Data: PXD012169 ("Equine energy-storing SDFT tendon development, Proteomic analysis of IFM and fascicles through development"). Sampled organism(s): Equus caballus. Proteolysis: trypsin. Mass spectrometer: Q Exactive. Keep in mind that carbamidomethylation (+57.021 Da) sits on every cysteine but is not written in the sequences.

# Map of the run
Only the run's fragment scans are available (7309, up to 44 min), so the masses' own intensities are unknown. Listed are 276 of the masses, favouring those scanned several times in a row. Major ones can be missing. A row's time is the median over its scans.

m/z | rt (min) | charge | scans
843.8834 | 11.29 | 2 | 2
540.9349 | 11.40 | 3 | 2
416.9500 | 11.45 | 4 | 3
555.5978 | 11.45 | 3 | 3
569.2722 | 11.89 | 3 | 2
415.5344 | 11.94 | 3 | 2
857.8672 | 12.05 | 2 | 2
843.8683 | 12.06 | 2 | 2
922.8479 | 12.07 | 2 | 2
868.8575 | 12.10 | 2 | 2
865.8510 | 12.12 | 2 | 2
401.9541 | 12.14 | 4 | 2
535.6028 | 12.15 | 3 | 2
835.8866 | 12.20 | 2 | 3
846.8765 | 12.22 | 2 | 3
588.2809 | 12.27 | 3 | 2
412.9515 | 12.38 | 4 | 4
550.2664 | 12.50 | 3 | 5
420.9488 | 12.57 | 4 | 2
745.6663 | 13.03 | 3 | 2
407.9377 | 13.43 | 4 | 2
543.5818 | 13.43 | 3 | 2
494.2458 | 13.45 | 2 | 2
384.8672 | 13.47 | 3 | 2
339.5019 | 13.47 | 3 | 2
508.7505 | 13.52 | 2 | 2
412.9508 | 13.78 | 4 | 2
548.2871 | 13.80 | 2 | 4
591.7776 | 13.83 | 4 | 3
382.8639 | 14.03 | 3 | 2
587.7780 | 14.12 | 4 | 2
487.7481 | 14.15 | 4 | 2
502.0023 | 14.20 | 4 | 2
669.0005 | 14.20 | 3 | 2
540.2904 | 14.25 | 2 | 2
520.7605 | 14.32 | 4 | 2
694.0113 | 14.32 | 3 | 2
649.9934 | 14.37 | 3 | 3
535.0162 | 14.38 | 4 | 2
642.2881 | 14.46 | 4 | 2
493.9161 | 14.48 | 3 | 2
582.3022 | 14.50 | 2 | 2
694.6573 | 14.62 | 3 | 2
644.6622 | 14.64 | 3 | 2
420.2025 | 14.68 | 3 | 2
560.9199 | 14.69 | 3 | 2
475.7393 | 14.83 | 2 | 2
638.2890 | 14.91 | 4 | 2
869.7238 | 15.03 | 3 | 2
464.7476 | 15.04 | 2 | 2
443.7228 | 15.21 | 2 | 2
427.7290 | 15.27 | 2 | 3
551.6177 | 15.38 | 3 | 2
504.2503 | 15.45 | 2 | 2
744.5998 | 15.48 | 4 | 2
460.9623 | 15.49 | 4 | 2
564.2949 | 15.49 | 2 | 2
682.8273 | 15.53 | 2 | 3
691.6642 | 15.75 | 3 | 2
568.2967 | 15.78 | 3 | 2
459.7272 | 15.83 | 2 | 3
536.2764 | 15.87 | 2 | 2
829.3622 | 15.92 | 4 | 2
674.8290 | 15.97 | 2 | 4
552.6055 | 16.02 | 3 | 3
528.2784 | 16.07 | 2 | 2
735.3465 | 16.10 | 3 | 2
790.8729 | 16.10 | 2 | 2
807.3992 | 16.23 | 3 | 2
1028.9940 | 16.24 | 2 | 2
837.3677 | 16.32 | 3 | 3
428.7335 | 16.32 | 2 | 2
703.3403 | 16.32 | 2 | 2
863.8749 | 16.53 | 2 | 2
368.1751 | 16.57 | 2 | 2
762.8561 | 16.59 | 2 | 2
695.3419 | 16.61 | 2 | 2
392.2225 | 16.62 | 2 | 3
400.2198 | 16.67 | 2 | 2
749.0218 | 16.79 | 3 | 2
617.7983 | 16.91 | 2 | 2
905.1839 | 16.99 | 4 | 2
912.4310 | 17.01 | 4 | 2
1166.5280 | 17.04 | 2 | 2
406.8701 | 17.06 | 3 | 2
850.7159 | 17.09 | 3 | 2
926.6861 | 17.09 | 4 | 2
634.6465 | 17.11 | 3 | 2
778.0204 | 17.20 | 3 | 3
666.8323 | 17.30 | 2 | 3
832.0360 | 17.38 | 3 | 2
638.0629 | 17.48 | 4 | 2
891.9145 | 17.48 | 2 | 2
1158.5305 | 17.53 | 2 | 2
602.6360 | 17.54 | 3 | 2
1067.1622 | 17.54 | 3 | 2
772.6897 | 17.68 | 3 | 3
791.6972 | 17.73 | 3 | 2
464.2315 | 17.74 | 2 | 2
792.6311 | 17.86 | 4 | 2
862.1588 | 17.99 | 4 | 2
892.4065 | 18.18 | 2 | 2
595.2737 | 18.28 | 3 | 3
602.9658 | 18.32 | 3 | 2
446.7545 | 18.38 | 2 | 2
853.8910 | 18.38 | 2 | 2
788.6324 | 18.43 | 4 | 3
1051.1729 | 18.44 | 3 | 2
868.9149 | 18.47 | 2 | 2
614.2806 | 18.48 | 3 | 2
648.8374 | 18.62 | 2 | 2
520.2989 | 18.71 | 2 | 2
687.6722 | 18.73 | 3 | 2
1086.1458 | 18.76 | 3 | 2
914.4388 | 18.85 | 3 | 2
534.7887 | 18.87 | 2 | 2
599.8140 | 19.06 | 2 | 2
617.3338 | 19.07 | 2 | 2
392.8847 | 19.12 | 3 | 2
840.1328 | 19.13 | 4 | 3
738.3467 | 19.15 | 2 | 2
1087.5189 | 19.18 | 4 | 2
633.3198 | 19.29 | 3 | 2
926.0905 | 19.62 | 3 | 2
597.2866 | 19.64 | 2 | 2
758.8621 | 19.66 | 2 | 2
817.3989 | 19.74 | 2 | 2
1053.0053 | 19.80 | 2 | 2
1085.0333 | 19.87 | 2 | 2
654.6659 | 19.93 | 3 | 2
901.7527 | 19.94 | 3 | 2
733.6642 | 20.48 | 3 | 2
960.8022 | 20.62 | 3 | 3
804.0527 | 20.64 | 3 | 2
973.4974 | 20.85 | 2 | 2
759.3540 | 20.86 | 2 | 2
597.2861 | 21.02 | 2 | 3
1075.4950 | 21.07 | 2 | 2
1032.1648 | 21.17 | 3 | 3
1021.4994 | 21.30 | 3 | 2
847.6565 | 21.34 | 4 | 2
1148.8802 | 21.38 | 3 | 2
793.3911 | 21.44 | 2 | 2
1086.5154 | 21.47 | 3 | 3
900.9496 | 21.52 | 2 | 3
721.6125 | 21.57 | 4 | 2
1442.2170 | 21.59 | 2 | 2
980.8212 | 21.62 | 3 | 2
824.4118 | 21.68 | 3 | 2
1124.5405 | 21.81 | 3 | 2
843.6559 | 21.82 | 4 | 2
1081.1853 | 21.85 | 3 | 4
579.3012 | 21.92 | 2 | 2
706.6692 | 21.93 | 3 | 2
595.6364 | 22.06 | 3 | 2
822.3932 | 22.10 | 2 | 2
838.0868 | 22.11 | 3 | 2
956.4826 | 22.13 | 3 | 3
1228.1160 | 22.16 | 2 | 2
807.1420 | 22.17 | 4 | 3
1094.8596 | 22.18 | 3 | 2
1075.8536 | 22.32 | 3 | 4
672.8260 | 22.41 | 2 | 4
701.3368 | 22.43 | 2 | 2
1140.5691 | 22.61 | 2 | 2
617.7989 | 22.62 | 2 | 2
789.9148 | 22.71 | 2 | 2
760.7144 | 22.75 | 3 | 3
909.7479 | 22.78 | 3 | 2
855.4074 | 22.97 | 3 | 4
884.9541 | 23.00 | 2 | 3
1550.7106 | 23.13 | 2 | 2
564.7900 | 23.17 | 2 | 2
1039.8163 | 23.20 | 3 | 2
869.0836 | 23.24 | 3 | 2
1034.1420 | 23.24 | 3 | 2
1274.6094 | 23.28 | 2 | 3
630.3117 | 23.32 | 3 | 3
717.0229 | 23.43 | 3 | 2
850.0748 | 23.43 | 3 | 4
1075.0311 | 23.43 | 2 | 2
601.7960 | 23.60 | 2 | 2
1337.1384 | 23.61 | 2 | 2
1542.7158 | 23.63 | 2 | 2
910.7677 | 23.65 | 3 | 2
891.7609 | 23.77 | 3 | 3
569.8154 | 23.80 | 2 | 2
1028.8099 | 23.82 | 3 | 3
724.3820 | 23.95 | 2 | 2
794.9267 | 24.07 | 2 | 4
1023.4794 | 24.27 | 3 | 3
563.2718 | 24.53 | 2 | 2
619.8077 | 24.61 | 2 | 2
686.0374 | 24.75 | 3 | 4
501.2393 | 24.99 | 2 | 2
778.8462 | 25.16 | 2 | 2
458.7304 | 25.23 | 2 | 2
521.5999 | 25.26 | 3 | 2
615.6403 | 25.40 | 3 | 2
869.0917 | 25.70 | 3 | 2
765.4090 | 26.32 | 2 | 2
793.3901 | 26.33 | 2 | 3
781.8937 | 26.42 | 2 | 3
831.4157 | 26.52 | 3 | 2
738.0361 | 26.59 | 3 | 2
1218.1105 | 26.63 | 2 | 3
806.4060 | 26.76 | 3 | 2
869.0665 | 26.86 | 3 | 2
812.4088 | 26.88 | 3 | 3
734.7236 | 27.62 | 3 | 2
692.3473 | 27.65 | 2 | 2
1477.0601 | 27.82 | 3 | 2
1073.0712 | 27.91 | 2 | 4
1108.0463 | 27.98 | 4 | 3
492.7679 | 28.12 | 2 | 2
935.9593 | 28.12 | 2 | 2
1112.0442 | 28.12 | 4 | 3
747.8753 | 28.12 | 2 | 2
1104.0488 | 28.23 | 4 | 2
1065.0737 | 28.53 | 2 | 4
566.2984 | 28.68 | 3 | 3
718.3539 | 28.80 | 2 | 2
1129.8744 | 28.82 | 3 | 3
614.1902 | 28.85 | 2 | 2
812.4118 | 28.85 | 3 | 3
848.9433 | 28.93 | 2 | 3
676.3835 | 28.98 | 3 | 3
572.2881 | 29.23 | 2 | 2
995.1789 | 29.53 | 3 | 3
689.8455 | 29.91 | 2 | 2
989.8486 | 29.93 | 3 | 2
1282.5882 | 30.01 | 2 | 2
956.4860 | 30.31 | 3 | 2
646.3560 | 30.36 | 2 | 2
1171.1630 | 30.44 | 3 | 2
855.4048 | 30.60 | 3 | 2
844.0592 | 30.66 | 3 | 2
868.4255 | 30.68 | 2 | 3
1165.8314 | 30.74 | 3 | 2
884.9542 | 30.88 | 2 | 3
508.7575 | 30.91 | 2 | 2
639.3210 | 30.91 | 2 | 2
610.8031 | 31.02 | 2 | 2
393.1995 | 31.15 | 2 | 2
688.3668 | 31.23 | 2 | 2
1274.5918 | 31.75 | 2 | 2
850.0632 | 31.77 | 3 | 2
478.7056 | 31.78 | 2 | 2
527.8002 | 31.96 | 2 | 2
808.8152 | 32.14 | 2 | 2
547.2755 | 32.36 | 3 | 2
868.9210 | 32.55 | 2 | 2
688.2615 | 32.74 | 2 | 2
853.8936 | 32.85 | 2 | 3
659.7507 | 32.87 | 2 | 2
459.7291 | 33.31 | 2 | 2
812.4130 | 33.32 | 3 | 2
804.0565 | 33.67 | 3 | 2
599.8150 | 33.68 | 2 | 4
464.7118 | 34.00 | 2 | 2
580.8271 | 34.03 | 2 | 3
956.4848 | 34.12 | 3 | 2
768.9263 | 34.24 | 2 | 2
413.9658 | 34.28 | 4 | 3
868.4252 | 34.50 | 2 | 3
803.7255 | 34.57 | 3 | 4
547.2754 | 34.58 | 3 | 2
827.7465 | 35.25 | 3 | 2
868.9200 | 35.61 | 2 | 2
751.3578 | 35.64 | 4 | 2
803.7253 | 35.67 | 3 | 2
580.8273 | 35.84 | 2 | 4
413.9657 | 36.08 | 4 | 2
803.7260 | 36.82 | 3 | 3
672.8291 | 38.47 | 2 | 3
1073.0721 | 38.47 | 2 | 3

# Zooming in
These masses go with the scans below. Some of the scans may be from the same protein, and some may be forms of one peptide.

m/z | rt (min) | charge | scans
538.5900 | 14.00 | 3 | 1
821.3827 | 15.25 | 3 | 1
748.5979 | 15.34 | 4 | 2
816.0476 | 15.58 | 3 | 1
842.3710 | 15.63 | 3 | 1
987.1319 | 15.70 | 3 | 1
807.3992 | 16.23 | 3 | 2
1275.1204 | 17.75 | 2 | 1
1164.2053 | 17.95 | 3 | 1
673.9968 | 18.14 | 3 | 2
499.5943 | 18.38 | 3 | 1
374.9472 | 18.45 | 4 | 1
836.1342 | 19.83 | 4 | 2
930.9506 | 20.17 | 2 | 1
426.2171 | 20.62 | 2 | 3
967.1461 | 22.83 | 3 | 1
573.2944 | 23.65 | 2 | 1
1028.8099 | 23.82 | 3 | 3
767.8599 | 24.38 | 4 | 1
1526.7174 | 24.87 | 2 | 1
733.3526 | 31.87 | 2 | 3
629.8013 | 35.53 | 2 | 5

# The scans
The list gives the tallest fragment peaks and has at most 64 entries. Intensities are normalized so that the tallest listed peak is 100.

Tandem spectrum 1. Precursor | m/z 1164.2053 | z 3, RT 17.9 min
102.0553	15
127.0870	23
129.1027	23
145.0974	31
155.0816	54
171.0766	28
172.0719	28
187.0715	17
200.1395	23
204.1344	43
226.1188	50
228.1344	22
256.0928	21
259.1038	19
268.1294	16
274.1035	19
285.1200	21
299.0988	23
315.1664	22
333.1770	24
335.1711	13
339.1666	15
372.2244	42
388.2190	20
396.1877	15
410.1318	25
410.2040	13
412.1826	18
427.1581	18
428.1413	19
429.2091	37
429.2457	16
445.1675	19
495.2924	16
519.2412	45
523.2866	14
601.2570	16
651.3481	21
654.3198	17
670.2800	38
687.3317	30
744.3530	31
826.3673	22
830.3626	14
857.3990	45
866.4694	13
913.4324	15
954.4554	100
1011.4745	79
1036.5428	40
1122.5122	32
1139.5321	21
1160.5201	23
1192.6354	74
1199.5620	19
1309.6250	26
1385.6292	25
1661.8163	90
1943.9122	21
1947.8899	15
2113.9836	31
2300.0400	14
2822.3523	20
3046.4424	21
Match: not identified

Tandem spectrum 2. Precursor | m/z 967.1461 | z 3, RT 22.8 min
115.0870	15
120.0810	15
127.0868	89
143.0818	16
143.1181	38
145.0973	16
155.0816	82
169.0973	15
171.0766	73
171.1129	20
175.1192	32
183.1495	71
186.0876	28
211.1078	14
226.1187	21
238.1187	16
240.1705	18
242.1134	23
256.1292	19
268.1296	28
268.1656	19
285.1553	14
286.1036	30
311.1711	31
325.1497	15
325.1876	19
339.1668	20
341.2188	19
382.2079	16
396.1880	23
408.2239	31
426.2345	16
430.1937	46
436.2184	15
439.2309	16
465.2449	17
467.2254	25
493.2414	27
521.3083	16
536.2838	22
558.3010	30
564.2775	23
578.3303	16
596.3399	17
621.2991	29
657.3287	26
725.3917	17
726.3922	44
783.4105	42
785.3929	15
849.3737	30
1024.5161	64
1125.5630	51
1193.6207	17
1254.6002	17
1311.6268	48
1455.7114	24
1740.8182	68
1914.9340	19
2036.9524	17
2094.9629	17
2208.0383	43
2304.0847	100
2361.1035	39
Match: GLTGPIGPP[Oxidation]GP[Oxidation]AGAP[Oxidation]GDKGETGPSGPAGPTGAR
ID confidence: 20%
Other contenders: GLTGPIGP[Oxidation]P[Oxidation]GPAGAP[Oxidation]GDKGETGPSGPAGPTGAR (prob. 15%)
Fragment matches (first sequence): {"y1 +R": 175.1192, "y6": 558.3010, "y8 +PA": 726.3922, "y9 +G": 783.4105, "y12 +GPS": 1024.5161, "y13 +T": 1125.5630, "y14 +E": 1254.6002, "y15 +G": 1311.6268, "y23": 2036.9524, "y26 +PP[Oxidation]G": 2304.0847, "y27 +G": 2361.1035, "b2 +GL": 171.1129, "b5 +TGP": 426.2345, "b7 +IG": 596.3399, "b4-H2O": 311.1711, "b5-H2O": 408.2239, "b6-H2O": 521.3083, "b7-H2O": 578.3303, "b22-H2O": 1914.9340, "a2": 143.1181, "internal GPA": 226.1187, "internal TGP-H2O": 238.1187, "internal GP[Oxidation]A": 242.1134, "internal TGP": 256.1292, "internal GPP[Oxidation]": 268.1296, "internal GPI": 268.1656, "internal P[Oxidation]GD": 286.1036, "internal GPP[Oxidation]G": 325.1497, "internal GPIG": 325.1876, "internal PSGP": 339.1668, "internal DKGE": 430.1937, "internal PSGPAG": 467.2254}

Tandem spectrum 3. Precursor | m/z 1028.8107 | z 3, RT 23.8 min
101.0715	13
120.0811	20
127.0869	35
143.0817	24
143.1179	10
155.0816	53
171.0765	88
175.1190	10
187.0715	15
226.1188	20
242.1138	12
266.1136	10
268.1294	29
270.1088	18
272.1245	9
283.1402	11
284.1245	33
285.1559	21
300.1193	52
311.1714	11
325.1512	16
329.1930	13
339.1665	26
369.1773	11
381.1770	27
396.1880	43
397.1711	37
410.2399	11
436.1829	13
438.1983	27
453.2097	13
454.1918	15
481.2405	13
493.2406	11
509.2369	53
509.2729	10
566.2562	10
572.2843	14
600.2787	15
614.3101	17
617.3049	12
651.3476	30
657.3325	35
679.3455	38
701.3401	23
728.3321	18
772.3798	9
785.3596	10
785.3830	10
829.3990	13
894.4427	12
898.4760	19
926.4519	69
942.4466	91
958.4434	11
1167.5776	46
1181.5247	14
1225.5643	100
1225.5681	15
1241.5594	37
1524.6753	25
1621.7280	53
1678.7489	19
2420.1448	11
Match: GLP[Oxidation]GPP[Oxidation]GAP[Oxidation]GPQGFQGPPGEP[Oxidation]GEP[Oxidation]GASGPMGPR
ID confidence: 10%
Other contenders: GLP[Oxidation]GPP[Oxidation]GAP[Oxidation]GPQGFQGPP[Oxidation]GEPGEP[Oxidation]GASGPMGPR (prob. 10%); GLP[Oxidation]GPP[Oxidation]GAP[Oxidation]GPQGFQGPP[Oxidation]GEP[Oxidation]GEPGASGPMGPR (prob. 10%)
Fragment matches (first sequence): {"y1 +R": 175.1190, "y3 +GP": 329.1930, "y6 +GPM": 614.3101, "y7 +S": 701.3401, "y8 +A": 772.3798, "y9 +G": 829.3990, "y10 +P[Oxidation]": 942.4466, "y13 +P[Oxidation]GE": 1241.5594, "y16 +PGE": 1524.6753, "y17 +P": 1621.7280, "y18 +G": 1678.7489, "b8": 679.3455, "a2": 143.1179, "a8": 651.3476, "internal P[Oxidation]GA": 242.1138, "internal PGE-H2O": 266.1136, "internal P[Oxidation]GP": 268.1294, "internal GPQ": 283.1402, "internal PGE": 284.1245, "internal GEP[Oxidation]": 300.1193, "internal GPP[Oxidation]G": 325.1512, "internal PP[Oxidation]GA": 339.1665, "internal P[Oxidation]GPP[Oxidation]": 381.1770, "internal P[Oxidation]GPQ": 396.1880, "internal PGEP[Oxidation]": 397.1711, "internal P[Oxidation]GPP[Oxidation]G": 438.1983, "internal P[Oxidation]GPQG": 453.2097, "internal PGEP[Oxidation]G": 454.1918, "internal P[Oxidation]GPP[Oxidation]GA": 509.2369, "internal P[Oxidation]GPQGF": 600.2787, "immonium Q": 101.0715, "immonium F": 120.0811}

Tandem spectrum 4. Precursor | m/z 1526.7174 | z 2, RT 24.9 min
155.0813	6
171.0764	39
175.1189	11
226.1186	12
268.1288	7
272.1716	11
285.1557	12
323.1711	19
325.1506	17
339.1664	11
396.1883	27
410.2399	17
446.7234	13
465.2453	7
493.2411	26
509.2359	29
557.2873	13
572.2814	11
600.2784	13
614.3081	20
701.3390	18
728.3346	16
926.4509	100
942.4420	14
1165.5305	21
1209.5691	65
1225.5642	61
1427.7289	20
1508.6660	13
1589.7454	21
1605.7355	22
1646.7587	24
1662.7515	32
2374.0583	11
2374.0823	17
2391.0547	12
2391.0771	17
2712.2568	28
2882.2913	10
Match: GLP[Oxidation]GPP[Oxidation]GAPGPQGFQGPP[Oxidation]GEPGEPGASGPMGPR
ID confidence: 35%
Other contenders: none
Fragment matches: {"y1 +R": 175.1189, "y2 +P": 272.1716, "y5 +PMG": 557.2873, "y6 +G": 614.3081, "y7 +S": 701.3390, "y10 +PGA": 926.4509, "y13 +PGE": 1209.5691, "y16 +P[Oxidation]GE": 1508.6660, "y17 +P": 1605.7355, "y18 +G": 1662.7515, "y25": 2374.0823, "y29": 2712.2568, "y31 +P[Oxidation]G": 2882.2913, "b4-H2O": 323.1711, "internal GP": 155.0813, "internal P[Oxidation]G": 171.0764, "internal PQ": 226.1186, "internal P[Oxidation]GP": 268.1288, "internal GPP[Oxidation]G": 325.1506, "internal PP[Oxidation]GA": 339.1664, "internal QGPP[Oxidation]": 396.1883, "internal PP[Oxidation]GAPG": 493.2411, "internal P[Oxidation]GPP[Oxidation]GA": 509.2359}

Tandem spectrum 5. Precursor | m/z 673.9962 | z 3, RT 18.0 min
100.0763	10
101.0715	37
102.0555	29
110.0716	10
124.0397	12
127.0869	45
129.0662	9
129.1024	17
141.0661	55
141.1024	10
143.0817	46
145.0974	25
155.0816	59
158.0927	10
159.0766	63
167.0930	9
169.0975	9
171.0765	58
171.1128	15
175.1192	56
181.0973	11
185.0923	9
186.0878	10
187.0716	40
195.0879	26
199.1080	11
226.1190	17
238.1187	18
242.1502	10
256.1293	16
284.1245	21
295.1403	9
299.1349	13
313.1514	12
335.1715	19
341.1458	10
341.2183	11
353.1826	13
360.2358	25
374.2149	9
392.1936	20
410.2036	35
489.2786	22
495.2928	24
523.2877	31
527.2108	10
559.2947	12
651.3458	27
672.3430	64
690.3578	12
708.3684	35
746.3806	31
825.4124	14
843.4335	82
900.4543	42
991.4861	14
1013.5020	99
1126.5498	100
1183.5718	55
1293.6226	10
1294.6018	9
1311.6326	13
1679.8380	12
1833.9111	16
Match: GEPGPTGIQGP[Oxidation]P[Oxidation]GPAGEEGKR
ID confidence: 90%
Other contenders: none
Fragment matches: {"y1 +R": 175.1192, "y3 +GK": 360.2358, "y4 +E": 489.2786, "y7 +AGE": 746.3806, "y8 +P": 843.4335, "y9 +G": 900.4543, "y10 +P[Oxidation]": 1013.5020, "y11 +P[Oxidation]": 1126.5498, "y12 +G": 1183.5718, "y13 +Q": 1311.6326, "y17": 1679.8380, "y19 +PG": 1833.9111, "b2 +GE": 187.0716, "b3 +P": 284.1245, "b4 +G": 341.1458, "y1-NH3": 158.0927, "y13-H2O": 1293.6226, "y13-NH3": 1294.6018, "a2": 159.0766, "a3": 256.1293, "a4": 313.1514, "internal PG-CO": 127.0869, "internal AG": 129.0662, "internal PA-CO": 141.1024, "internal GP[Oxidation]-CO": 143.0817, "internal PG": 155.0816, "internal PA": 169.0975, "internal GP[Oxidation]": 171.0765, "internal GI": 171.1128, "internal PT-H2O": 181.0973, "internal QG": 186.0878, "internal PT": 199.1080, "internal GPA": 226.1190, "internal IQ": 242.1502, "internal QGP[Oxidation]": 299.1349, "internal PGPT": 353.1826, "internal PGPTG": 410.2036, "internal PGPTGI": 523.2877, "immonium Q": 101.0715, "immonium E": 102.0555}

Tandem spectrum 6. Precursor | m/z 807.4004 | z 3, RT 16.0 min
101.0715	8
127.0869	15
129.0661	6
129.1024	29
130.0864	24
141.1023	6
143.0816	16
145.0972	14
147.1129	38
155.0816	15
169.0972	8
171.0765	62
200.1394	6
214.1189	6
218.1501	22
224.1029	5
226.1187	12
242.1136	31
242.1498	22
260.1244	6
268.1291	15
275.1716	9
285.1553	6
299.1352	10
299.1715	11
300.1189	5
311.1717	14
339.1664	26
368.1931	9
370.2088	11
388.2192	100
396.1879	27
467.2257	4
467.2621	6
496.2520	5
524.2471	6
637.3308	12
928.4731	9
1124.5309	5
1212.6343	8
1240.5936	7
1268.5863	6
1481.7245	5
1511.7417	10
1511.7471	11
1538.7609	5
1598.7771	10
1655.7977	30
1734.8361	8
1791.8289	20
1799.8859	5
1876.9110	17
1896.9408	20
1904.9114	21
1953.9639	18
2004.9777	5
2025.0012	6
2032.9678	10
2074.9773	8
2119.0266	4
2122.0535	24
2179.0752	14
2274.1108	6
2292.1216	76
Match: GAP[Oxidation]GPAGP[Oxidation]KGSP[Oxidation]GEAGRP[Oxidation]GEAGLP[Oxidation]GAK
ID confidence: 75%
Other contenders: none
Fragment matches: {"y1 +K": 147.1129, "y2 +A": 218.1501, "y3 +G": 275.1716, "y4 +P[Oxidation]": 388.2192, "y10": 928.4731, "y13 +AGR": 1212.6343, "y16 +P[Oxidation]GE": 1511.7471, "y17 +S": 1598.7771, "y18 +G": 1655.7977, "y20 +P[Oxidation]K": 1896.9408, "y21 +G": 1953.9639, "y22 +A": 2025.0012, "y23 +P": 2122.0535, "y24 +G": 2179.0752, "y25 +P[Oxidation]": 2292.1216, "b2 +GA": 129.0661, "b3 +P[Oxidation]": 242.1136, "b4 +G": 299.1352, "b5 +P": 396.1879, "b6 +A": 467.2257, "b7 +G": 524.2471, "b20": 1791.8289, "b23 +AGL": 2032.9678, "y1-H2O": 129.1024, "y1-NH3": 130.0864, "y2-H2O": 200.1394, "y4-H2O": 370.2088, "b3-H2O": 224.1029, "a2": 101.0715, "a3": 214.1189, "a5": 368.1931, "a7": 496.2520, "a23": 2004.9777, "internal GP-CO": 127.0869, "internal PA-CO": 141.1023, "internal P[Oxidation]G-CO": 143.0816, "internal GP": 155.0816, "internal PA": 169.0972, "internal P[Oxidation]G": 171.0765, "internal GPA": 226.1187, "internal P[Oxidation]K": 242.1498, "internal P[Oxidation]GP": 268.1291, "internal GP[Oxidation]K": 299.1715, "internal P[Oxidation]GE": 300.1189, "internal AP[Oxidation]GP": 339.1664, "internal PAGP[Oxidation]K": 467.2621}

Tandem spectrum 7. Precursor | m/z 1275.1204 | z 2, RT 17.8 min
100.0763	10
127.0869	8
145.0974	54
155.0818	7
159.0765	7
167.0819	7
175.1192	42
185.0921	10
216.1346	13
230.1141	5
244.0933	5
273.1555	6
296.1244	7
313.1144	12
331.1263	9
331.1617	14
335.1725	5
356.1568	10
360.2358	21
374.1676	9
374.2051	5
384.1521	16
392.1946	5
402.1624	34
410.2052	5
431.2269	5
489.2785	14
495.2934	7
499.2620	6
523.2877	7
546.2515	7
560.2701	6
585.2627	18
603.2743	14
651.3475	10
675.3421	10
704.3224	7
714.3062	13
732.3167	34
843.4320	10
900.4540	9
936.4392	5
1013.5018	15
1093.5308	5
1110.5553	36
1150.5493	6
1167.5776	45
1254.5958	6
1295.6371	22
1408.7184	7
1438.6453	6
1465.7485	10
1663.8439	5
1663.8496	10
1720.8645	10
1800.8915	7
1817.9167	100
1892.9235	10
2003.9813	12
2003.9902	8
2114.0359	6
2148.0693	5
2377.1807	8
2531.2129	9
Match: unassigned

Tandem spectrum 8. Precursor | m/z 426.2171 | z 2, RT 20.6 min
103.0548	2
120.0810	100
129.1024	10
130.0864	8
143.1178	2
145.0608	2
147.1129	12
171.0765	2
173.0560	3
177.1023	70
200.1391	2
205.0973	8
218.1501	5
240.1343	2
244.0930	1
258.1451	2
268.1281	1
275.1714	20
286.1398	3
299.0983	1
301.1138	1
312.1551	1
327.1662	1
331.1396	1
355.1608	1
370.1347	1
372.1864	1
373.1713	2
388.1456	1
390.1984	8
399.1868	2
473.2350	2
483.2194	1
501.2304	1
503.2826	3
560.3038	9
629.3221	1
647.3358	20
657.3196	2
Match: GFSGLDGAK
ID confidence: 99%
Other contenders: none
Fragment matches: {"y1 +K": 147.1129, "y2 +A": 218.1501, "y3 +G": 275.1714, "y4 +D": 390.1984, "y5 +L": 503.2826, "y6 +G": 560.3038, "y7 +S": 647.3358, "b2 +GF": 205.0973, "y1-H2O": 129.1024, "y1-NH3": 130.0864, "y2-H2O": 200.1391, "y3-NH3": 258.1451, "y4-H2O": 372.1864, "y4-NH3": 373.1713, "y7-H2O": 629.3221, "b4-H2O": 331.1396, "a2": 177.1023, "internal SG": 145.0608, "internal DG": 173.0560, "internal DGA": 244.0930, "internal GLD": 286.1398, "immonium F": 120.0810}

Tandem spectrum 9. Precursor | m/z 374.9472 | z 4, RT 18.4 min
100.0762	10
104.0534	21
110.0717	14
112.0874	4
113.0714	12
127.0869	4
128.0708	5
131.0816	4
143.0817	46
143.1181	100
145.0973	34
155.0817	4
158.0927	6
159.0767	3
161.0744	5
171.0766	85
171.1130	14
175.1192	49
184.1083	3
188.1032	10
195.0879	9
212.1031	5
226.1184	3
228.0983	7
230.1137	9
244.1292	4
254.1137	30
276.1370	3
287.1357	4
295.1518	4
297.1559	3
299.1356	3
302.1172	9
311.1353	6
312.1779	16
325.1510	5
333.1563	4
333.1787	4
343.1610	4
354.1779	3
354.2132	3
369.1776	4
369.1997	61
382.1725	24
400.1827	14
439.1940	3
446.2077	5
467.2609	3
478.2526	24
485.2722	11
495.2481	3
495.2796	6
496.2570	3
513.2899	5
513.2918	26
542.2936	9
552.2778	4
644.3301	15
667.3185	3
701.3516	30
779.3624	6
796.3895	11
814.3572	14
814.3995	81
Match: GLP[Oxidation]GTAGLP[Oxidation]GM[Oxidation]KGHR
ID confidence: 70%
Other contenders: none
Fragment matches: {"y1 +R": 175.1192, "y2 +H": 312.1779, "y3 +G": 369.1997, "y5 +M[Oxidation]K": 644.3301, "y6 +G": 701.3516, "y7 +P[Oxidation]": 814.3995, "b2 +GL": 171.1130, "y1-NH3": 158.0927, "y2-NH3": 295.1518, "b7-H2O": 552.2778, "a2": 143.1181, "internal GT-CO": 131.0816, "internal P[Oxidation]G-CO": 143.0817, "internal GT": 159.0767, "internal P[Oxidation]G": 171.0766, "internal GH": 195.0879, "internal GTA-H2O": 212.1031, "internal GTA": 230.1137, "internal M[Oxidation]K": 276.1370, "internal GTAG": 287.1357, "internal P[Oxidation]GTA": 343.1610, "internal P[Oxidation]GTAG": 400.1827, "internal P[Oxidation]GM[Oxidation]K": 446.2077, "immonium M": 104.0534, "immonium H": 110.0717, "immonium R-NH3": 112.0874}

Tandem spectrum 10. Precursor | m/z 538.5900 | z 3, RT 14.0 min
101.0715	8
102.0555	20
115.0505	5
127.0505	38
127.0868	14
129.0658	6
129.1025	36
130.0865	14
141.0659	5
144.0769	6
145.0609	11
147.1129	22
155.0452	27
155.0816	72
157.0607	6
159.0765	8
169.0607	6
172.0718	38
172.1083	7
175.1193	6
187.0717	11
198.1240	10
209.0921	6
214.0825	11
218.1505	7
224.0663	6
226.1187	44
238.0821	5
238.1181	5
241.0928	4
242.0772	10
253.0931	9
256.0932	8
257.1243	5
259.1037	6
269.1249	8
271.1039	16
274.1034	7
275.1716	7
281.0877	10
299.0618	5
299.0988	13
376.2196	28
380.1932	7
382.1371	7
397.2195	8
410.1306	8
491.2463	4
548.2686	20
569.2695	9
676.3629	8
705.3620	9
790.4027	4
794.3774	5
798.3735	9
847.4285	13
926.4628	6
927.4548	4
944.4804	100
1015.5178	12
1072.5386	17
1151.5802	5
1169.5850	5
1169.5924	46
Match: GNSGEPGAPGNKGDTGAK
ID confidence: 99%
Other contenders: none
Fragment matches: {"y1 +K": 147.1129, "y2 +A": 218.1505, "y3 +G": 275.1716, "y4 +T": 376.2196, "y5 +D": 491.2463, "y6 +G": 548.2686, "y7 +K": 676.3629, "y8 +N": 790.4027, "y9 +G": 847.4285, "y10 +P": 944.4804, "y11 +A": 1015.5178, "y12 +G": 1072.5386, "y13 +P": 1169.5924, "b2 +GN": 172.0718, "b3 +S": 259.1037, "y1-H2O": 129.1025, "y1-NH3": 130.0865, "y10-H2O": 926.4628, "y10-NH3": 927.4548, "y13-H2O": 1151.5802, "b2-NH3": 155.0452, "b3-H2O": 241.0928, "b3-NH3": 242.0772, "b4-NH3": 299.0988, "a2": 144.0769, "internal GA-CO": 101.0715, "internal SG-H2O": 127.0505, "internal PG-CO": 127.0868, "internal GA": 129.0658, "internal TG-H2O": 141.0659, "internal SG": 145.0609, "internal PG": 155.0816, "internal TG": 159.0765, "internal GE-H2O": 169.0607, "internal GE": 187.0717, "internal PGA": 226.1187, "internal SGE-H2O": 256.0932, "internal PGN": 269.1249, "internal SGE": 274.1034, "internal PGAPG": 380.1932, "internal PGNK": 397.2195, "internal PGNKGD": 569.2695, "immonium E": 102.0555}

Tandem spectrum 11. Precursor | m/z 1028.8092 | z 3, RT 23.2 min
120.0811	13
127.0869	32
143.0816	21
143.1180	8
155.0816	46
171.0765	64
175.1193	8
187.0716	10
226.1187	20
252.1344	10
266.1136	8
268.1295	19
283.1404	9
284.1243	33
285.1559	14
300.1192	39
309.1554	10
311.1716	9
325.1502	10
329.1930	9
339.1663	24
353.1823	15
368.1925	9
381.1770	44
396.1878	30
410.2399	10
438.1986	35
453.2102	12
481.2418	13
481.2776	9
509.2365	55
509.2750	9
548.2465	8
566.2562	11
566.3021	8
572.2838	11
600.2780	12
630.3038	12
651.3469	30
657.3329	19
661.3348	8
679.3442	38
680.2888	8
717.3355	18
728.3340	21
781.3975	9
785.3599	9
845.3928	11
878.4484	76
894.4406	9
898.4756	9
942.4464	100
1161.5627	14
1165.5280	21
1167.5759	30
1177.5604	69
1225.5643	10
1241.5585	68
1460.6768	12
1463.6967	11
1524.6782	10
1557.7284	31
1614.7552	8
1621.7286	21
Match: GLP[Oxidation]GPP[Oxidation]GAP[Oxidation]GPQGFQGPPGEP[Oxidation]GEPGASGPM[Oxidation]GPR
ID confidence: 35%
Other contenders: none
Fragment matches: {"y1 +R": 175.1193, "y3 +GP": 329.1930, "y6 +GPM[Oxidation]": 630.3038, "y7 +S": 717.3355, "y9 +GA": 845.3928, "y10 +P": 942.4464, "y13 +P[Oxidation]GE": 1241.5585, "y16 +PGE": 1524.6782, "y17 +P": 1621.7286, "b8": 679.3442, "b16": 1463.6967, "y6-CH4SO": 566.3021, "y9-CH4SO": 781.3975, "y10-CH4SO": 878.4484, "y13-CH4SO": 1177.5604, "y16-CH4SO": 1460.6768, "y17-CH4SO": 1557.7284, "y18-CH4SO": 1614.7552, "b8-H2O": 661.3348, "a2": 143.1180, "a8": 651.3469, "internal PGA": 226.1187, "internal GPP": 252.1344, "internal PGE-H2O": 266.1136, "internal P[Oxidation]GP": 268.1295, "internal GPQ": 283.1404, "internal PGE": 284.1243, "internal GEP[Oxidation]": 300.1192, "internal GPPG": 309.1554, "internal GPP[Oxidation]G": 325.1502, "internal PP[Oxidation]GA": 339.1663, "internal P[Oxidation]GPP[Oxidation]": 381.1770, "internal P[Oxidation]GPQ": 396.1878, "internal P[Oxidation]GPP[Oxidation]G": 438.1986, "internal P[Oxidation]GPQG": 453.2102, "internal P[Oxidation]GPP[Oxidation]GA": 509.2365, "internal P[Oxidation]GPQGF": 600.2780, "immonium F": 120.0811}

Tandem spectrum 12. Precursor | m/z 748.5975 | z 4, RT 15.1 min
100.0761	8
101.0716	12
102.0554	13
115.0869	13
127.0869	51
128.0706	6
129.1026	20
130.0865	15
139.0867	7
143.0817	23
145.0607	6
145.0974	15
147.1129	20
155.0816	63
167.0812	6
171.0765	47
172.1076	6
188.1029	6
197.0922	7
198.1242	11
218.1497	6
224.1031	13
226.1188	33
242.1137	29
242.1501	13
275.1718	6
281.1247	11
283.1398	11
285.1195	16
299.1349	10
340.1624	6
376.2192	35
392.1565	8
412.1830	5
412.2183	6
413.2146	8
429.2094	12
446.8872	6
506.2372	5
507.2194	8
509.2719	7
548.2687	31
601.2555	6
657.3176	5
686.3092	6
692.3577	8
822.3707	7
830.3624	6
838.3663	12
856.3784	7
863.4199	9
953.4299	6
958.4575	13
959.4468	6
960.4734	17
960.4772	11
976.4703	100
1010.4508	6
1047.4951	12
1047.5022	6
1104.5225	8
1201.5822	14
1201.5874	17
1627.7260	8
Match: no peptide assigned

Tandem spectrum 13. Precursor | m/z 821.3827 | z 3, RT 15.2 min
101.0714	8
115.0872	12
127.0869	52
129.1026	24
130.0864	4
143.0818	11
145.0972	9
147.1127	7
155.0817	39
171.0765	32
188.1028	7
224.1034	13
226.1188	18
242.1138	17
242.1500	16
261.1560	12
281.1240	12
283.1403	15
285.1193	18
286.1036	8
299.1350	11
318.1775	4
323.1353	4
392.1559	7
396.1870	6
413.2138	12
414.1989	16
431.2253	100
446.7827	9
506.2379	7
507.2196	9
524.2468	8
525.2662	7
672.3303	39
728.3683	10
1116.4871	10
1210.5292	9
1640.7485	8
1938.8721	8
Match: GPSGPQGPSGP[Oxidation]P[Oxidation]GP[Oxidation]KGNSGEP[Oxidation]GAP[Oxidation]GNK
ID confidence: 25%
Other contenders: GPSGPQGP[Oxidation]SGP[Oxidation]P[Oxidation]GPKGNSGEP[Oxidation]GAP[Oxidation]GNK (prob. 5%); GPSGPQGP[Oxidation]SGPP[Oxidation]GP[Oxidation]KGNSGEP[Oxidation]GAP[Oxidation]GNK (prob. 5%)
Fragment matches (first sequence): {"y1 +K": 147.1127, "y2 +N": 261.1560, "y3 +G": 318.1775, "y4 +P[Oxidation]": 431.2253, "y7 +P[Oxidation]GA": 672.3303, "y12": 1116.4871, "y17": 1640.7485, "y21": 1938.8721, "b2 +GP": 155.0817, "b3 +S": 242.1138, "b4 +G": 299.1350, "b5 +P": 396.1870, "b6 +Q": 524.2468, "y1-H2O": 129.1026, "y1-NH3": 130.0864, "y4-H2O": 413.2138, "y4-NH3": 414.1989, "b3-H2O": 224.1034, "b4-H2O": 281.1240, "b6-H2O": 506.2379, "b6-NH3": 507.2196, "a2": 127.0869, "internal GP[Oxidation]-CO": 143.0818, "internal GP[Oxidation]": 171.0765, "internal PQ": 226.1188, "internal P[Oxidation]K": 242.1500, "internal GPQ": 283.1403, "internal P[Oxidation]GN": 285.1193, "internal P[Oxidation]P[Oxidation]GP[Oxidation]K": 525.2662, "immonium Q": 101.0714}

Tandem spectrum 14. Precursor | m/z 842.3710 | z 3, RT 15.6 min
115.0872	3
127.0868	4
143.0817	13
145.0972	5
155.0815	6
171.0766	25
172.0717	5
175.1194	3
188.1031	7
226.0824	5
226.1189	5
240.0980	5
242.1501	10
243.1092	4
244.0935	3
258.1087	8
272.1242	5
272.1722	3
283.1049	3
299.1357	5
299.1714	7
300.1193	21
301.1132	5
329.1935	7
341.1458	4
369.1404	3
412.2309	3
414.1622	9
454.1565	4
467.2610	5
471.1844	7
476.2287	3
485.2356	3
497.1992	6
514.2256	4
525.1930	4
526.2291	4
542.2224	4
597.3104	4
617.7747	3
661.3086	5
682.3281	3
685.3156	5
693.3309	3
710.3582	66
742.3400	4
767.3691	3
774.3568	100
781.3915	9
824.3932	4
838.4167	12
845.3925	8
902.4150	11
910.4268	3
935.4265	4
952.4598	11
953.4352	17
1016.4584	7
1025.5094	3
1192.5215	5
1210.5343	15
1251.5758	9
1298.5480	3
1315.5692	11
Match: GDAGP[Oxidation]AGPKGEP[Oxidation]GSP[Oxidation]GENGAP[Oxidation]GQM[Oxidation]GPR
ID confidence: 70%
Other contenders: none
Fragment matches: {"y1 +R": 175.1194, "y2 +P": 272.1722, "y3 +G": 329.1935, "y4 +M[Oxidation]": 476.2287, "y6 +GQ": 661.3086, "y7 +P[Oxidation]": 774.3568, "y8 +A": 845.3925, "y9 +G": 902.4150, "y10 +N": 1016.4584, "y13 +P[Oxidation]GE": 1315.5692, "b3 +GDA": 244.0935, "b4 +G": 301.1132, "b5 +P[Oxidation]": 414.1622, "b7 +AG": 542.2224, "b9 +PK": 767.3691, "b10 +G": 824.3932, "b11 +E": 953.4352, "b14 +P[Oxidation]GS": 1210.5343, "y4-CH4SO": 412.2309, "y6-CH4SO": 597.3104, "y7-CH4SO": 710.3582, "y8-CH4SO": 781.3915, "y9-CH4SO": 838.4167, "y10-CH4SO": 952.4598, "y13-CH4SO": 1251.5758, "y13-NH3": 1298.5480, "b3-H2O": 226.0824, "b4-H2O": 283.1049, "b11-H2O": 935.4265, "b14-H2O": 1192.5215, "a7": 514.2256, "internal GP-CO": 127.0868, "internal GP[Oxidation]-CO": 143.0817, "internal GP": 155.0815, "internal GP[Oxidation]": 171.0766, "internal NG": 172.0717, "internal AGP": 226.1189, "internal P[Oxidation]GS-H2O": 240.0980, "internal NGA": 243.1092, "internal P[Oxidation]GS": 258.1087, "internal P[Oxidation]GQ": 299.1357, "internal GEP[Oxidation]": 300.1193, "internal P[Oxidation]AGPK": 467.2610, "internal P[Oxidation]GENG": 471.1844}

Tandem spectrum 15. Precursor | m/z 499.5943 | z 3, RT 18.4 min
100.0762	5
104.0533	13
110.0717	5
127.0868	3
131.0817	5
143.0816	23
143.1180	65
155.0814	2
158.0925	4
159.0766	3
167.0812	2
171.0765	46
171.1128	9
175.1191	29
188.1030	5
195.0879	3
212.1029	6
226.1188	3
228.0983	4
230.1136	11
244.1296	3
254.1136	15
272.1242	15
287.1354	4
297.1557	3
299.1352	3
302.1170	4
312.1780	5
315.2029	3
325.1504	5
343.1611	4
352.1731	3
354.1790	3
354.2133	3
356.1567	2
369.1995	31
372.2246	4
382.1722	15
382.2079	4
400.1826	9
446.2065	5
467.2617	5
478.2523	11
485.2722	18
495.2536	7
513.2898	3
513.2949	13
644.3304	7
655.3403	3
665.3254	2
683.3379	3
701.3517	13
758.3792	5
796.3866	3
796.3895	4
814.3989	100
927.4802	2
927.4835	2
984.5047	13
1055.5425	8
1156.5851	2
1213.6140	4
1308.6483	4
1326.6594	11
Match: GLP[Oxidation]GTAGLP[Oxidation]GM[Oxidation]KGHR
ID confidence: 90%
Other contenders: none
Fragment matches: {"y1 +R": 175.1191, "y2 +H": 312.1780, "y3 +G": 369.1995, "y5 +M[Oxidation]K": 644.3304, "y6 +G": 701.3517, "y7 +P[Oxidation]": 814.3989, "y8 +L": 927.4835, "y9 +G": 984.5047, "y10 +A": 1055.5425, "y11 +T": 1156.5851, "y12 +G": 1213.6140, "y13 +P[Oxidation]": 1326.6594, "b2 +GL": 171.1128, "y1-NH3": 158.0925, "y3-NH3": 352.1731, "y13-H2O": 1308.6483, "b6-H2O": 495.2536, "a2": 143.1180, "internal GT-CO": 131.0817, "internal P[Oxidation]G-CO": 143.0816, "internal GT": 159.0766, "internal P[Oxidation]G": 171.0765, "internal GH": 195.0879, "internal GTA-H2O": 212.1029, "internal GTA": 230.1136, "internal P[Oxidation]GT-H2O": 254.1136, "internal P[Oxidation]GT": 272.1242, "internal GTAG": 287.1354, "internal P[Oxidation]GTA": 343.1611, "internal P[Oxidation]GTAG": 400.1826, "internal P[Oxidation]GM[Oxidation]K": 446.2065, "immonium M": 104.0533, "immonium H": 110.0717}

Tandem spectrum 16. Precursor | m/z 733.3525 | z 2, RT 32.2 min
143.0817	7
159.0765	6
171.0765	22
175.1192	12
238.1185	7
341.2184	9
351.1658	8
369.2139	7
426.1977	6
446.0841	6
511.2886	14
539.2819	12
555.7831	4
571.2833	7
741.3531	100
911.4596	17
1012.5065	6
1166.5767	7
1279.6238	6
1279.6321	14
Match: GEP[Oxidation]GPTGLP[Oxidation]GPP[Oxidation]GER
ID confidence: 70%
Other contenders: none
Fragment matches: {"y1 +R": 175.1192, "y5": 571.2833, "y7 +P[Oxidation]G": 741.3531, "y9 +GL": 911.4596, "y10 +T": 1012.5065, "y12 +GP": 1166.5767, "y13 +P[Oxidation]": 1279.6238, "a2": 159.0765, "internal P[Oxidation]G-CO": 143.0817, "internal P[Oxidation]G": 171.0765, "internal PTGL": 369.2139, "internal P[Oxidation]GPTG": 426.1977, "internal P[Oxidation]GPTGL": 539.2819}

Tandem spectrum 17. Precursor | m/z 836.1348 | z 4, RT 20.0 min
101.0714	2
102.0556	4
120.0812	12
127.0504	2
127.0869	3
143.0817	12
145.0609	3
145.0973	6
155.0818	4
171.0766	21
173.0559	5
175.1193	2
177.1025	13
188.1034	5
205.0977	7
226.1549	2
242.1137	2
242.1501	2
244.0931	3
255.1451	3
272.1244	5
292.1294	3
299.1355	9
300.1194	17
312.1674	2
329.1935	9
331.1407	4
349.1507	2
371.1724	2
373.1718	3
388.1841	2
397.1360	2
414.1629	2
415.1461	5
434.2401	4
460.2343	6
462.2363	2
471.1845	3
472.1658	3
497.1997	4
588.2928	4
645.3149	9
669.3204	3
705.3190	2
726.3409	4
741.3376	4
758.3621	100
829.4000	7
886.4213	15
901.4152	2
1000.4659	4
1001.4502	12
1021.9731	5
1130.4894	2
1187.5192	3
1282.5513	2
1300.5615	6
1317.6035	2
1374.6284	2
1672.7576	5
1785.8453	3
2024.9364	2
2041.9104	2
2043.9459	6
Match: GFSGLDGAKGDAGP[Oxidation]AGPKGEP[Oxidation]GSP[Oxidation]GENGAP[Oxidation]GQMGPR
ID confidence: 60%
Other contenders: none
Fragment matches: {"y1 +R": 175.1193, "y3 +GP": 329.1935, "y4 +M": 460.2343, "y5 +Q": 588.2928, "y6 +G": 645.3149, "y7 +P[Oxidation]": 758.3621, "y8 +A": 829.4000, "y9 +G": 886.4213, "y10 +N": 1000.4659, "b2 +GF": 205.0977, "b3 +S": 292.1294, "b4 +G": 349.1507, "b5 +L": 462.2363, "b8 +DGA": 705.3190, "b15": 1317.6035, "b16 +G": 1374.6284, "b20": 1785.8453, "b23(2+) +P[Oxidation]GS": 1021.9731, "y2-NH3": 255.1451, "y3-NH3": 312.1674, "y7-NH3": 741.3376, "y7-NH3(2+)": 371.1724, "y13-NH3": 1282.5513, "b4-H2O": 331.1407, "a2": 177.1025, "a5": 434.2401, "internal SG-H2O": 127.0504, "internal GP-CO": 127.0869, "internal GP[Oxidation]-CO": 143.0817, "internal SG": 145.0609, "internal GP": 155.0818, "internal GP[Oxidation]": 171.0766, "internal DG": 173.0559, "internal PK": 226.1549, "internal AGP[Oxidation]": 242.1137, "internal EN": 244.0931, "internal P[Oxidation]GQ": 299.1355, "internal GEP[Oxidation]": 300.1194, "internal SGLD": 373.1718, "internal P[Oxidation]GEN": 414.1629, "internal P[Oxidation]GENG": 471.1845, "immonium Q": 101.0714, "immonium E": 102.0556, "immonium F": 120.0812}

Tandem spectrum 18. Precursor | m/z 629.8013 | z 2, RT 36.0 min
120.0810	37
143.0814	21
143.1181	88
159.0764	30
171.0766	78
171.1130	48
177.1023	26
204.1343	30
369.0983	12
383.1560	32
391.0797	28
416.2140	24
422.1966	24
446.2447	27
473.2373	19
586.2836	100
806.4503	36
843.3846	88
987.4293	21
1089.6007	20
Match: GLTGSP[Oxidation]GSP[Oxidation]GPDGK
ID confidence: 70%
Other contenders: none
Fragment matches: {"y2 +GK": 204.1343, "y5 +GPD": 473.2373, "y9(2+)": 422.1966, "y11 +GS": 987.4293, "b2 +GL": 171.1130, "b5 +TGS": 416.2140, "b7 +P[Oxidation]G": 586.2836, "b10 +SP[Oxidation]G": 843.3846, "a2": 143.1181, "internal P[Oxidation]G-CO": 143.0814, "internal TG": 159.0764, "internal P[Oxidation]G": 171.0766, "internal P[Oxidation]GPD": 383.1560}

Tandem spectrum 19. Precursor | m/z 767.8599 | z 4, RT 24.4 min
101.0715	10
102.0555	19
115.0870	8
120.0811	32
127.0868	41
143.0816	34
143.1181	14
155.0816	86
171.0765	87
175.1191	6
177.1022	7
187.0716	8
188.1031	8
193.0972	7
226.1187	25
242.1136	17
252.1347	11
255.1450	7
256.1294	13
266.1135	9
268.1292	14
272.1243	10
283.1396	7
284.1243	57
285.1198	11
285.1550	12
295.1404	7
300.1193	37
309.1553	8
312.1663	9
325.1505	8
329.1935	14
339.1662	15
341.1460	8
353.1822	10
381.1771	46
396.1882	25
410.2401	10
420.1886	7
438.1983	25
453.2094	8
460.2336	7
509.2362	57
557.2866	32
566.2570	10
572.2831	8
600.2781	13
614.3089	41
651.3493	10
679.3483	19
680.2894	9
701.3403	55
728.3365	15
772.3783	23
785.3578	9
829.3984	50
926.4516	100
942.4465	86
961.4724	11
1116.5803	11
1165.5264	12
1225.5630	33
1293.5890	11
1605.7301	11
Match: GLP[Oxidation]GPP[Oxidation]GAP[Oxidation]GPQGFQGPPGEPGEP[Oxidation]GASGPMGPR
ID confidence: 30%
Other contenders: none
Fragment matches: {"y1 +R": 175.1191, "y3 +GP": 329.1935, "y4 +M": 460.2336, "y5 +P": 557.2866, "y6 +G": 614.3089, "y7 +S": 701.3403, "y8 +A": 772.3783, "y9 +G": 829.3984, "y10 +P[Oxidation]": 942.4465, "y13 +PGE": 1225.5630, "y17": 1605.7301, "y2-NH3": 255.1450, "y3-NH3": 312.1663, "a2": 143.1181, "internal P[Oxidation]GA": 242.1136, "internal GPP": 252.1347, "internal PGE-H2O": 266.1135, "internal P[Oxidation]GP": 268.1292, "internal GPQ": 283.1396, "internal PGE": 284.1243, "internal GEP[Oxidation]": 300.1193, "internal GPPG": 309.1553, "internal GPP[Oxidation]G": 325.1505, "internal PP[Oxidation]GA": 339.1662, "internal GEPG": 341.1460, "internal P[Oxidation]GPP[Oxidation]": 381.1771, "internal P[Oxidation]GPQ": 396.1882, "internal P[Oxidation]GPP[Oxidation]G": 438.1983, "internal P[Oxidation]GPQG": 453.2094, "internal P[Oxidation]GPP[Oxidation]GA": 509.2362, "internal P[Oxidation]GPQGF": 600.2781, "immonium Q": 101.0715, "immonium E": 102.0555, "immonium F": 120.0811}

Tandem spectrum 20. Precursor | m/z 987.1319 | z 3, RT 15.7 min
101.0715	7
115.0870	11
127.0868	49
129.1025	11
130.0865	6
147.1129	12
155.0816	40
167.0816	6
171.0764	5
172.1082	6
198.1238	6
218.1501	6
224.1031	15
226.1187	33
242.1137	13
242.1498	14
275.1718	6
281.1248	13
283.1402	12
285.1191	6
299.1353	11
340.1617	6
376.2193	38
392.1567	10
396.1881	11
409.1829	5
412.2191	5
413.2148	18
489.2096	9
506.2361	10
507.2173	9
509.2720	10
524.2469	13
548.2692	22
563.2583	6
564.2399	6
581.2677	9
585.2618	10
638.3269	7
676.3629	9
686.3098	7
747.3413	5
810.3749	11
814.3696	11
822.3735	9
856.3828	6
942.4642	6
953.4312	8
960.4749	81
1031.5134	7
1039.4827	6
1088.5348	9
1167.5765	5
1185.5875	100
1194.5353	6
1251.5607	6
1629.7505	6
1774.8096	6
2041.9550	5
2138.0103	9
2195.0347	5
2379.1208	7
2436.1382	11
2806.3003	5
Match: GPSGPQGPSGP[Oxidation]P[Oxidation]GPKGNSGEPGAP[Oxidation]GNKGDTGAK
ID confidence: 35%
Other contenders: GPSGPQGPSGPP[Oxidation]GP[Oxidation]KGNSGEPGAP[Oxidation]GNKGDTGAK (prob. 35%)
Fragment matches (first sequence): {"y1 +K": 147.1129, "y2 +A": 218.1501, "y3 +G": 275.1718, "y4 +T": 376.2193, "y6 +GD": 548.2692, "y7 +K": 676.3629, "y10 +P[Oxidation]GN": 960.4749, "y11 +A": 1031.5134, "y12 +G": 1088.5348, "y13 +P": 1185.5875, "y18": 1629.7505, "y23": 2138.0103, "y24 +G": 2195.0347, "y26 +PS": 2379.1208, "y27 +G": 2436.1382, "b2 +GP": 155.0816, "b3 +S": 242.1137, "b4 +G": 299.1353, "b5 +P": 396.1881, "b6 +Q": 524.2469, "b7 +G": 581.2677, "b10 +PSG": 822.3735, "b20": 1774.8096, "y1-H2O": 129.1025, "y1-NH3": 130.0865, "y10-H2O": 942.4642, "y13-H2O": 1167.5765, "b3-H2O": 224.1031, "b4-H2O": 281.1248, "b6-H2O": 506.2361, "b6-NH3": 507.2173, "b7-H2O": 563.2583, "b7-NH3": 564.2399, "b9-H2O": 747.3413, "b19-H2O(2+)": 814.3696, "a2": 127.0868, "internal GP[Oxidation]": 171.0764, "internal PQ-CO": 198.1238, "internal PQ": 226.1187, "internal GPQ": 283.1402, "internal P[Oxidation]GN": 285.1191, "internal GPQG": 340.1617, "internal P[Oxidation]GNK": 413.2148, "internal P[Oxidation]P[Oxidation]GPK": 509.2720, "internal P[Oxidation]GNKGD": 585.2618, "immonium Q": 101.0715}

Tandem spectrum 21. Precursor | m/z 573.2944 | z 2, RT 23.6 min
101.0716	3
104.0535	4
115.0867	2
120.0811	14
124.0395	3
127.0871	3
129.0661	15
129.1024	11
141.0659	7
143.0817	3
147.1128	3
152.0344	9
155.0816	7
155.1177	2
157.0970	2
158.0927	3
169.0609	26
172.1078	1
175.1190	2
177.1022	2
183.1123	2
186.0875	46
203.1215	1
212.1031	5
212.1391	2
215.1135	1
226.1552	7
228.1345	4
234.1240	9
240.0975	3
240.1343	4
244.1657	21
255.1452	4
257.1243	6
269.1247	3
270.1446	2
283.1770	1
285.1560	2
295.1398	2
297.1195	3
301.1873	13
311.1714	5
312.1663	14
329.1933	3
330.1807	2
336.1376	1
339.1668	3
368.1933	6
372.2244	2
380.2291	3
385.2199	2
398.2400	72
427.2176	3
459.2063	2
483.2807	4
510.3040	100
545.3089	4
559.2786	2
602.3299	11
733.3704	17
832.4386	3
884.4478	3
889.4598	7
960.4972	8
Match: GQAGVMGFPGPK
ID confidence: 99%
Other contenders: none
Fragment matches: {"y1 +K": 147.1128, "y2 +P": 244.1657, "y3 +G": 301.1873, "y4 +P": 398.2400, "y5 +F": 545.3089, "y6 +G": 602.3299, "y7 +M": 733.3704, "y8 +V": 832.4386, "y9 +G": 889.4598, "y10 +A": 960.4972, "b2 +GQ": 186.0875, "b3 +A": 257.1243, "y1-H2O": 129.1024, "y2-H2O": 226.1552, "y3-H2O": 283.1770, "y4-H2O": 380.2291, "b2-NH3": 169.0609, "b3-NH3": 240.0975, "b4-NH3": 297.1195, "a2": 158.0927, "internal PG-CO": 127.0871, "internal AG": 129.0661, "internal PG": 155.0816, "internal GV": 157.0970, "internal AGV": 228.1345, "internal MGF": 336.1376, "immonium Q": 101.0716, "immonium M": 104.0535, "immonium F": 120.0811}

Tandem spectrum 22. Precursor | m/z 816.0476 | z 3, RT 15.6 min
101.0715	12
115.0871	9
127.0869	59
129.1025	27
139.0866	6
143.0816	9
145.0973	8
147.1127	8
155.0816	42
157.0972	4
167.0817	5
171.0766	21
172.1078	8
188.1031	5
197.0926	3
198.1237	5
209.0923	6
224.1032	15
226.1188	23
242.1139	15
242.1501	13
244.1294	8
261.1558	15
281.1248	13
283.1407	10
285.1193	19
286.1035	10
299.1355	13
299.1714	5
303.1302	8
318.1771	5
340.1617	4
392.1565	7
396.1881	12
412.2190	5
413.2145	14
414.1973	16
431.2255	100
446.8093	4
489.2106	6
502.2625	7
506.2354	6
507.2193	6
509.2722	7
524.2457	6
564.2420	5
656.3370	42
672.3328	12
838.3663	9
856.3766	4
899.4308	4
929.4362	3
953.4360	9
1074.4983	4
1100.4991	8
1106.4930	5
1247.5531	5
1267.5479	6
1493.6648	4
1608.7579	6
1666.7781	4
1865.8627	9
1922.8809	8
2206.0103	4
Match: GPSGPQGP[Oxidation]SGPP[Oxidation]GP[Oxidation]KGNSGEPGAP[Oxidation]GNK
ID confidence: 35%
Other contenders: GPSGPQGP[Oxidation]SGP[Oxidation]P[Oxidation]GPKGNSGEPGAP[Oxidation]GNK (prob. 35%)
Fragment matches (first sequence): {"y1 +K": 147.1127, "y2 +N": 261.1558, "y3 +G": 318.1771, "y4 +P[Oxidation]": 431.2255, "y5 +A": 502.2625, "y7 +PG": 656.3370, "y10 +SGE": 929.4362, "y12 +GN": 1100.4991, "y17": 1608.7579, "y20 +P[Oxidation]SG": 1865.8627, "y21 +G": 1922.8809, "y23(2+) +PQ": 1074.4983, "b2 +GP": 155.0816, "b3 +S": 242.1139, "b4 +G": 299.1355, "b5 +P": 396.1881, "b6 +Q": 524.2457, "b10": 838.3663, "y1-H2O": 129.1025, "y2-NH3": 244.1294, "y4-H2O": 413.2145, "y4-NH3": 414.1973, "y21-NH3(2+)": 953.4360, "b3-H2O": 224.1032, "b4-H2O": 281.1248, "b6-H2O": 506.2354, "b6-NH3": 507.2193, "b7-NH3": 564.2420, "a2": 127.0869, "internal GP[Oxidation]-CO": 143.0816, "internal GP[Oxidation]": 171.0766, "internal PQ-CO": 198.1237, "internal PQ": 226.1188, "internal P[Oxidation]K": 242.1501, "internal GPQ": 283.1407, "internal P[Oxidation]GN": 285.1193, "internal GP[Oxidation]K": 299.1714, "internal GPQG": 340.1617, "internal P[Oxidation]GP[Oxidation]K": 412.2190, "internal PP[Oxidation]GP[Oxidation]K": 509.2722, "immonium Q": 101.0715}

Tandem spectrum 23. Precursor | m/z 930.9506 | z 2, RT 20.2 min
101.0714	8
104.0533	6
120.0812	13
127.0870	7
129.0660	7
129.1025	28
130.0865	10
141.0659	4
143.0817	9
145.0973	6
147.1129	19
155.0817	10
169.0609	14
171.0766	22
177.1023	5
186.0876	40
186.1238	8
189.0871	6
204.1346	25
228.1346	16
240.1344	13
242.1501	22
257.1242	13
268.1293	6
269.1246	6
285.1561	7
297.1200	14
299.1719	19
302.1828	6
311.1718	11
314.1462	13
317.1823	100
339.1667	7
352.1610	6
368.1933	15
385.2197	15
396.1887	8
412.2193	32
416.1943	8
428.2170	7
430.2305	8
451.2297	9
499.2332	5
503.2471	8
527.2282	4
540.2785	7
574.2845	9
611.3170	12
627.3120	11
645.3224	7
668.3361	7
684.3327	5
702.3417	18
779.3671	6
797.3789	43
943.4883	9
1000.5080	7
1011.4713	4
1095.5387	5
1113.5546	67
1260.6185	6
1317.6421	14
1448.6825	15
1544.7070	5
Compared with scan 21, this peptide measures about 715.31 Da heavier. Recurring here: that scan's b2, b3 and y1. Moved by the same mass: that scan's y4 to 1113.5546 (y12 here), y5 to 1260.6185 (y13 here), y6 to 1317.6421 (y14 here), y7 to 1448.6825 (y15 here).
Match: GQAGVMGFP[Oxidation]GP[Oxidation]KGAAGEP[Oxidation]GK
ID confidence: 75%
Other contenders: none
Fragment matches: {"y1 +K": 147.1129, "y2 +G": 204.1346, "y3 +P[Oxidation]": 317.1823, "y5 +GE": 503.2471, "y6 +A": 574.2845, "y7 +A": 645.3224, "y8 +G": 702.3417, "y10 +P[Oxidation]K": 943.4883, "y11 +G": 1000.5080, "y12 +P[Oxidation]": 1113.5546, "y13 +F": 1260.6185, "y14 +G": 1317.6421, "y15 +M": 1448.6825, "b2 +GQ": 186.0876, "b3 +A": 257.1242, "b4 +G": 314.1462, "b17": 1544.7070, "y1-H2O": 129.1025, "y1-NH3": 130.0865, "y2-H2O": 186.1238, "y3-H2O": 299.1719, "y4-H2O": 428.2170, "y7-H2O": 627.3120, "y8-H2O": 684.3327, "y12-H2O": 1095.5387, "b2-NH3": 169.0609, "b4-NH3": 297.1200, "b5-NH3": 396.1887, "b6-NH3": 527.2282, "internal AG": 129.0660, "internal AA": 143.0817, "internal P[Oxidation]G": 171.0766, "internal AGV": 228.1346, "internal P[Oxidation]K": 242.1501, "internal P[Oxidation]GP[Oxidation]K": 412.2193, "internal P[Oxidation]GP[Oxidation]KGA": 540.2785, "immonium Q": 101.0714, "immonium M": 104.0533, "immonium F": 120.0812}

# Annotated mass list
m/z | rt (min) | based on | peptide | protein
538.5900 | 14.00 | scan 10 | GNSGEPGAPGNKGDTGAK | COL1A1
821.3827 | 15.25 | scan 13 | GPSGPQGPSGP[Oxidation]P[Oxidation]GP[Oxidation]KGNSGEP[Oxidation]GAP[Oxidation]GNK (only a guess) | COL1A1, if the peptide is right
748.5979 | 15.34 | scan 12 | unknown | -
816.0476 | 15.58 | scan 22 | GPSGPQGP[Oxidation]SGPP[Oxidation]GP[Oxidation]KGNSGEPGAP[Oxidation]GNK (only a guess) | COL1A1, if the peptide is right
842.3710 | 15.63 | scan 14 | GDAGP[Oxidation]AGPKGEP[Oxidation]GSP[Oxidation]GENGAP[Oxidation]GQM[Oxidation]GPR (uncertain) | COL1A1, if the peptide is right
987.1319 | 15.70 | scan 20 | GPSGPQGPSGP[Oxidation]P[Oxidation]GPKGNSGEPGAP[Oxidation]GNKGDTGAK (only a guess) | COL1A1, if the peptide is right
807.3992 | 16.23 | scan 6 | GAP[Oxidation]GPAGP[Oxidation]KGSP[Oxidation]GEAGRP[Oxidation]GEAGLP[Oxidation]GAK (uncertain) | COL1A1, if the peptide is right
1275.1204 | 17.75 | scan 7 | unknown | -
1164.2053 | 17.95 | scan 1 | unknown | -
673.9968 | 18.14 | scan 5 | GEPGPTGIQGP[Oxidation]P[Oxidation]GPAGEEGKR | COL1A1
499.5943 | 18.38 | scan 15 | GLP[Oxidation]GTAGLP[Oxidation]GM[Oxidation]KGHR | COL1A1
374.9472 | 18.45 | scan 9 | GLP[Oxidation]GTAGLP[Oxidation]GM[Oxidation]KGHR (uncertain) | COL1A1, if the peptide is right
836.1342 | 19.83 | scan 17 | GFSGLDGAKGDAGP[Oxidation]AGPKGEP[Oxidation]GSP[Oxidation]GENGAP[Oxidation]GQMGPR (uncertain) | COL1A1, if the peptide is right
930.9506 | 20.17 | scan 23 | GQAGVMGFP[Oxidation]GP[Oxidation]KGAAGEP[Oxidation]GK (uncertain) | COL1A1, if the peptide is right
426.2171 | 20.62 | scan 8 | GFSGLDGAK | COL1A1
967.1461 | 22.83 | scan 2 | GLTGPIGPP[Oxidation]GP[Oxidation]AGAP[Oxidation]GDKGETGPSGPAGPTGAR (only a guess) | COL1A1, if the peptide is right
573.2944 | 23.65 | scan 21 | GQAGVMGFPGPK | COL1A1
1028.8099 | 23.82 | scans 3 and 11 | GLP[Oxidation]GPP[Oxidation]GAP[Oxidation]GPQGFQGPPGEP[Oxidation]GEPGASGPM[Oxidation]GPR (only a guess) | COL1A1, if the peptide is right
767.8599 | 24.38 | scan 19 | GLP[Oxidation]GPP[Oxidation]GAP[Oxidation]GPQGFQGPPGEPGEP[Oxidation]GASGPMGPR (only a guess) | COL1A1, if the peptide is right
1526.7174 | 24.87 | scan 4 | GLP[Oxidation]GPP[Oxidation]GAPGPQGFQGPP[Oxidation]GEPGEPGASGPMGPR (only a guess) | COL1A1, if the peptide is right
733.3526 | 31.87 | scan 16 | GEP[Oxidation]GPTGLP[Oxidation]GPP[Oxidation]GER (uncertain) | COL1A1, if the peptide is right
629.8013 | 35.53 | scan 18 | GLTGSP[Oxidation]GSP[Oxidation]GPDGK (uncertain) | COL1A1, if the peptide is right

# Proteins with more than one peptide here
- Scans 5, 8, 10, 15 and 21: 5 peptides of Collagen type I alpha 1 chain (COL1A1, A0A9L0RB71). These scans cover residues 245-268, 422-460 and 566-577 of its 1455 residues. Scans 2, 3, 4, 6, 9, 11, 13, 14, 16, 17, 18, 19, 20, 22 and 23 may belong here too.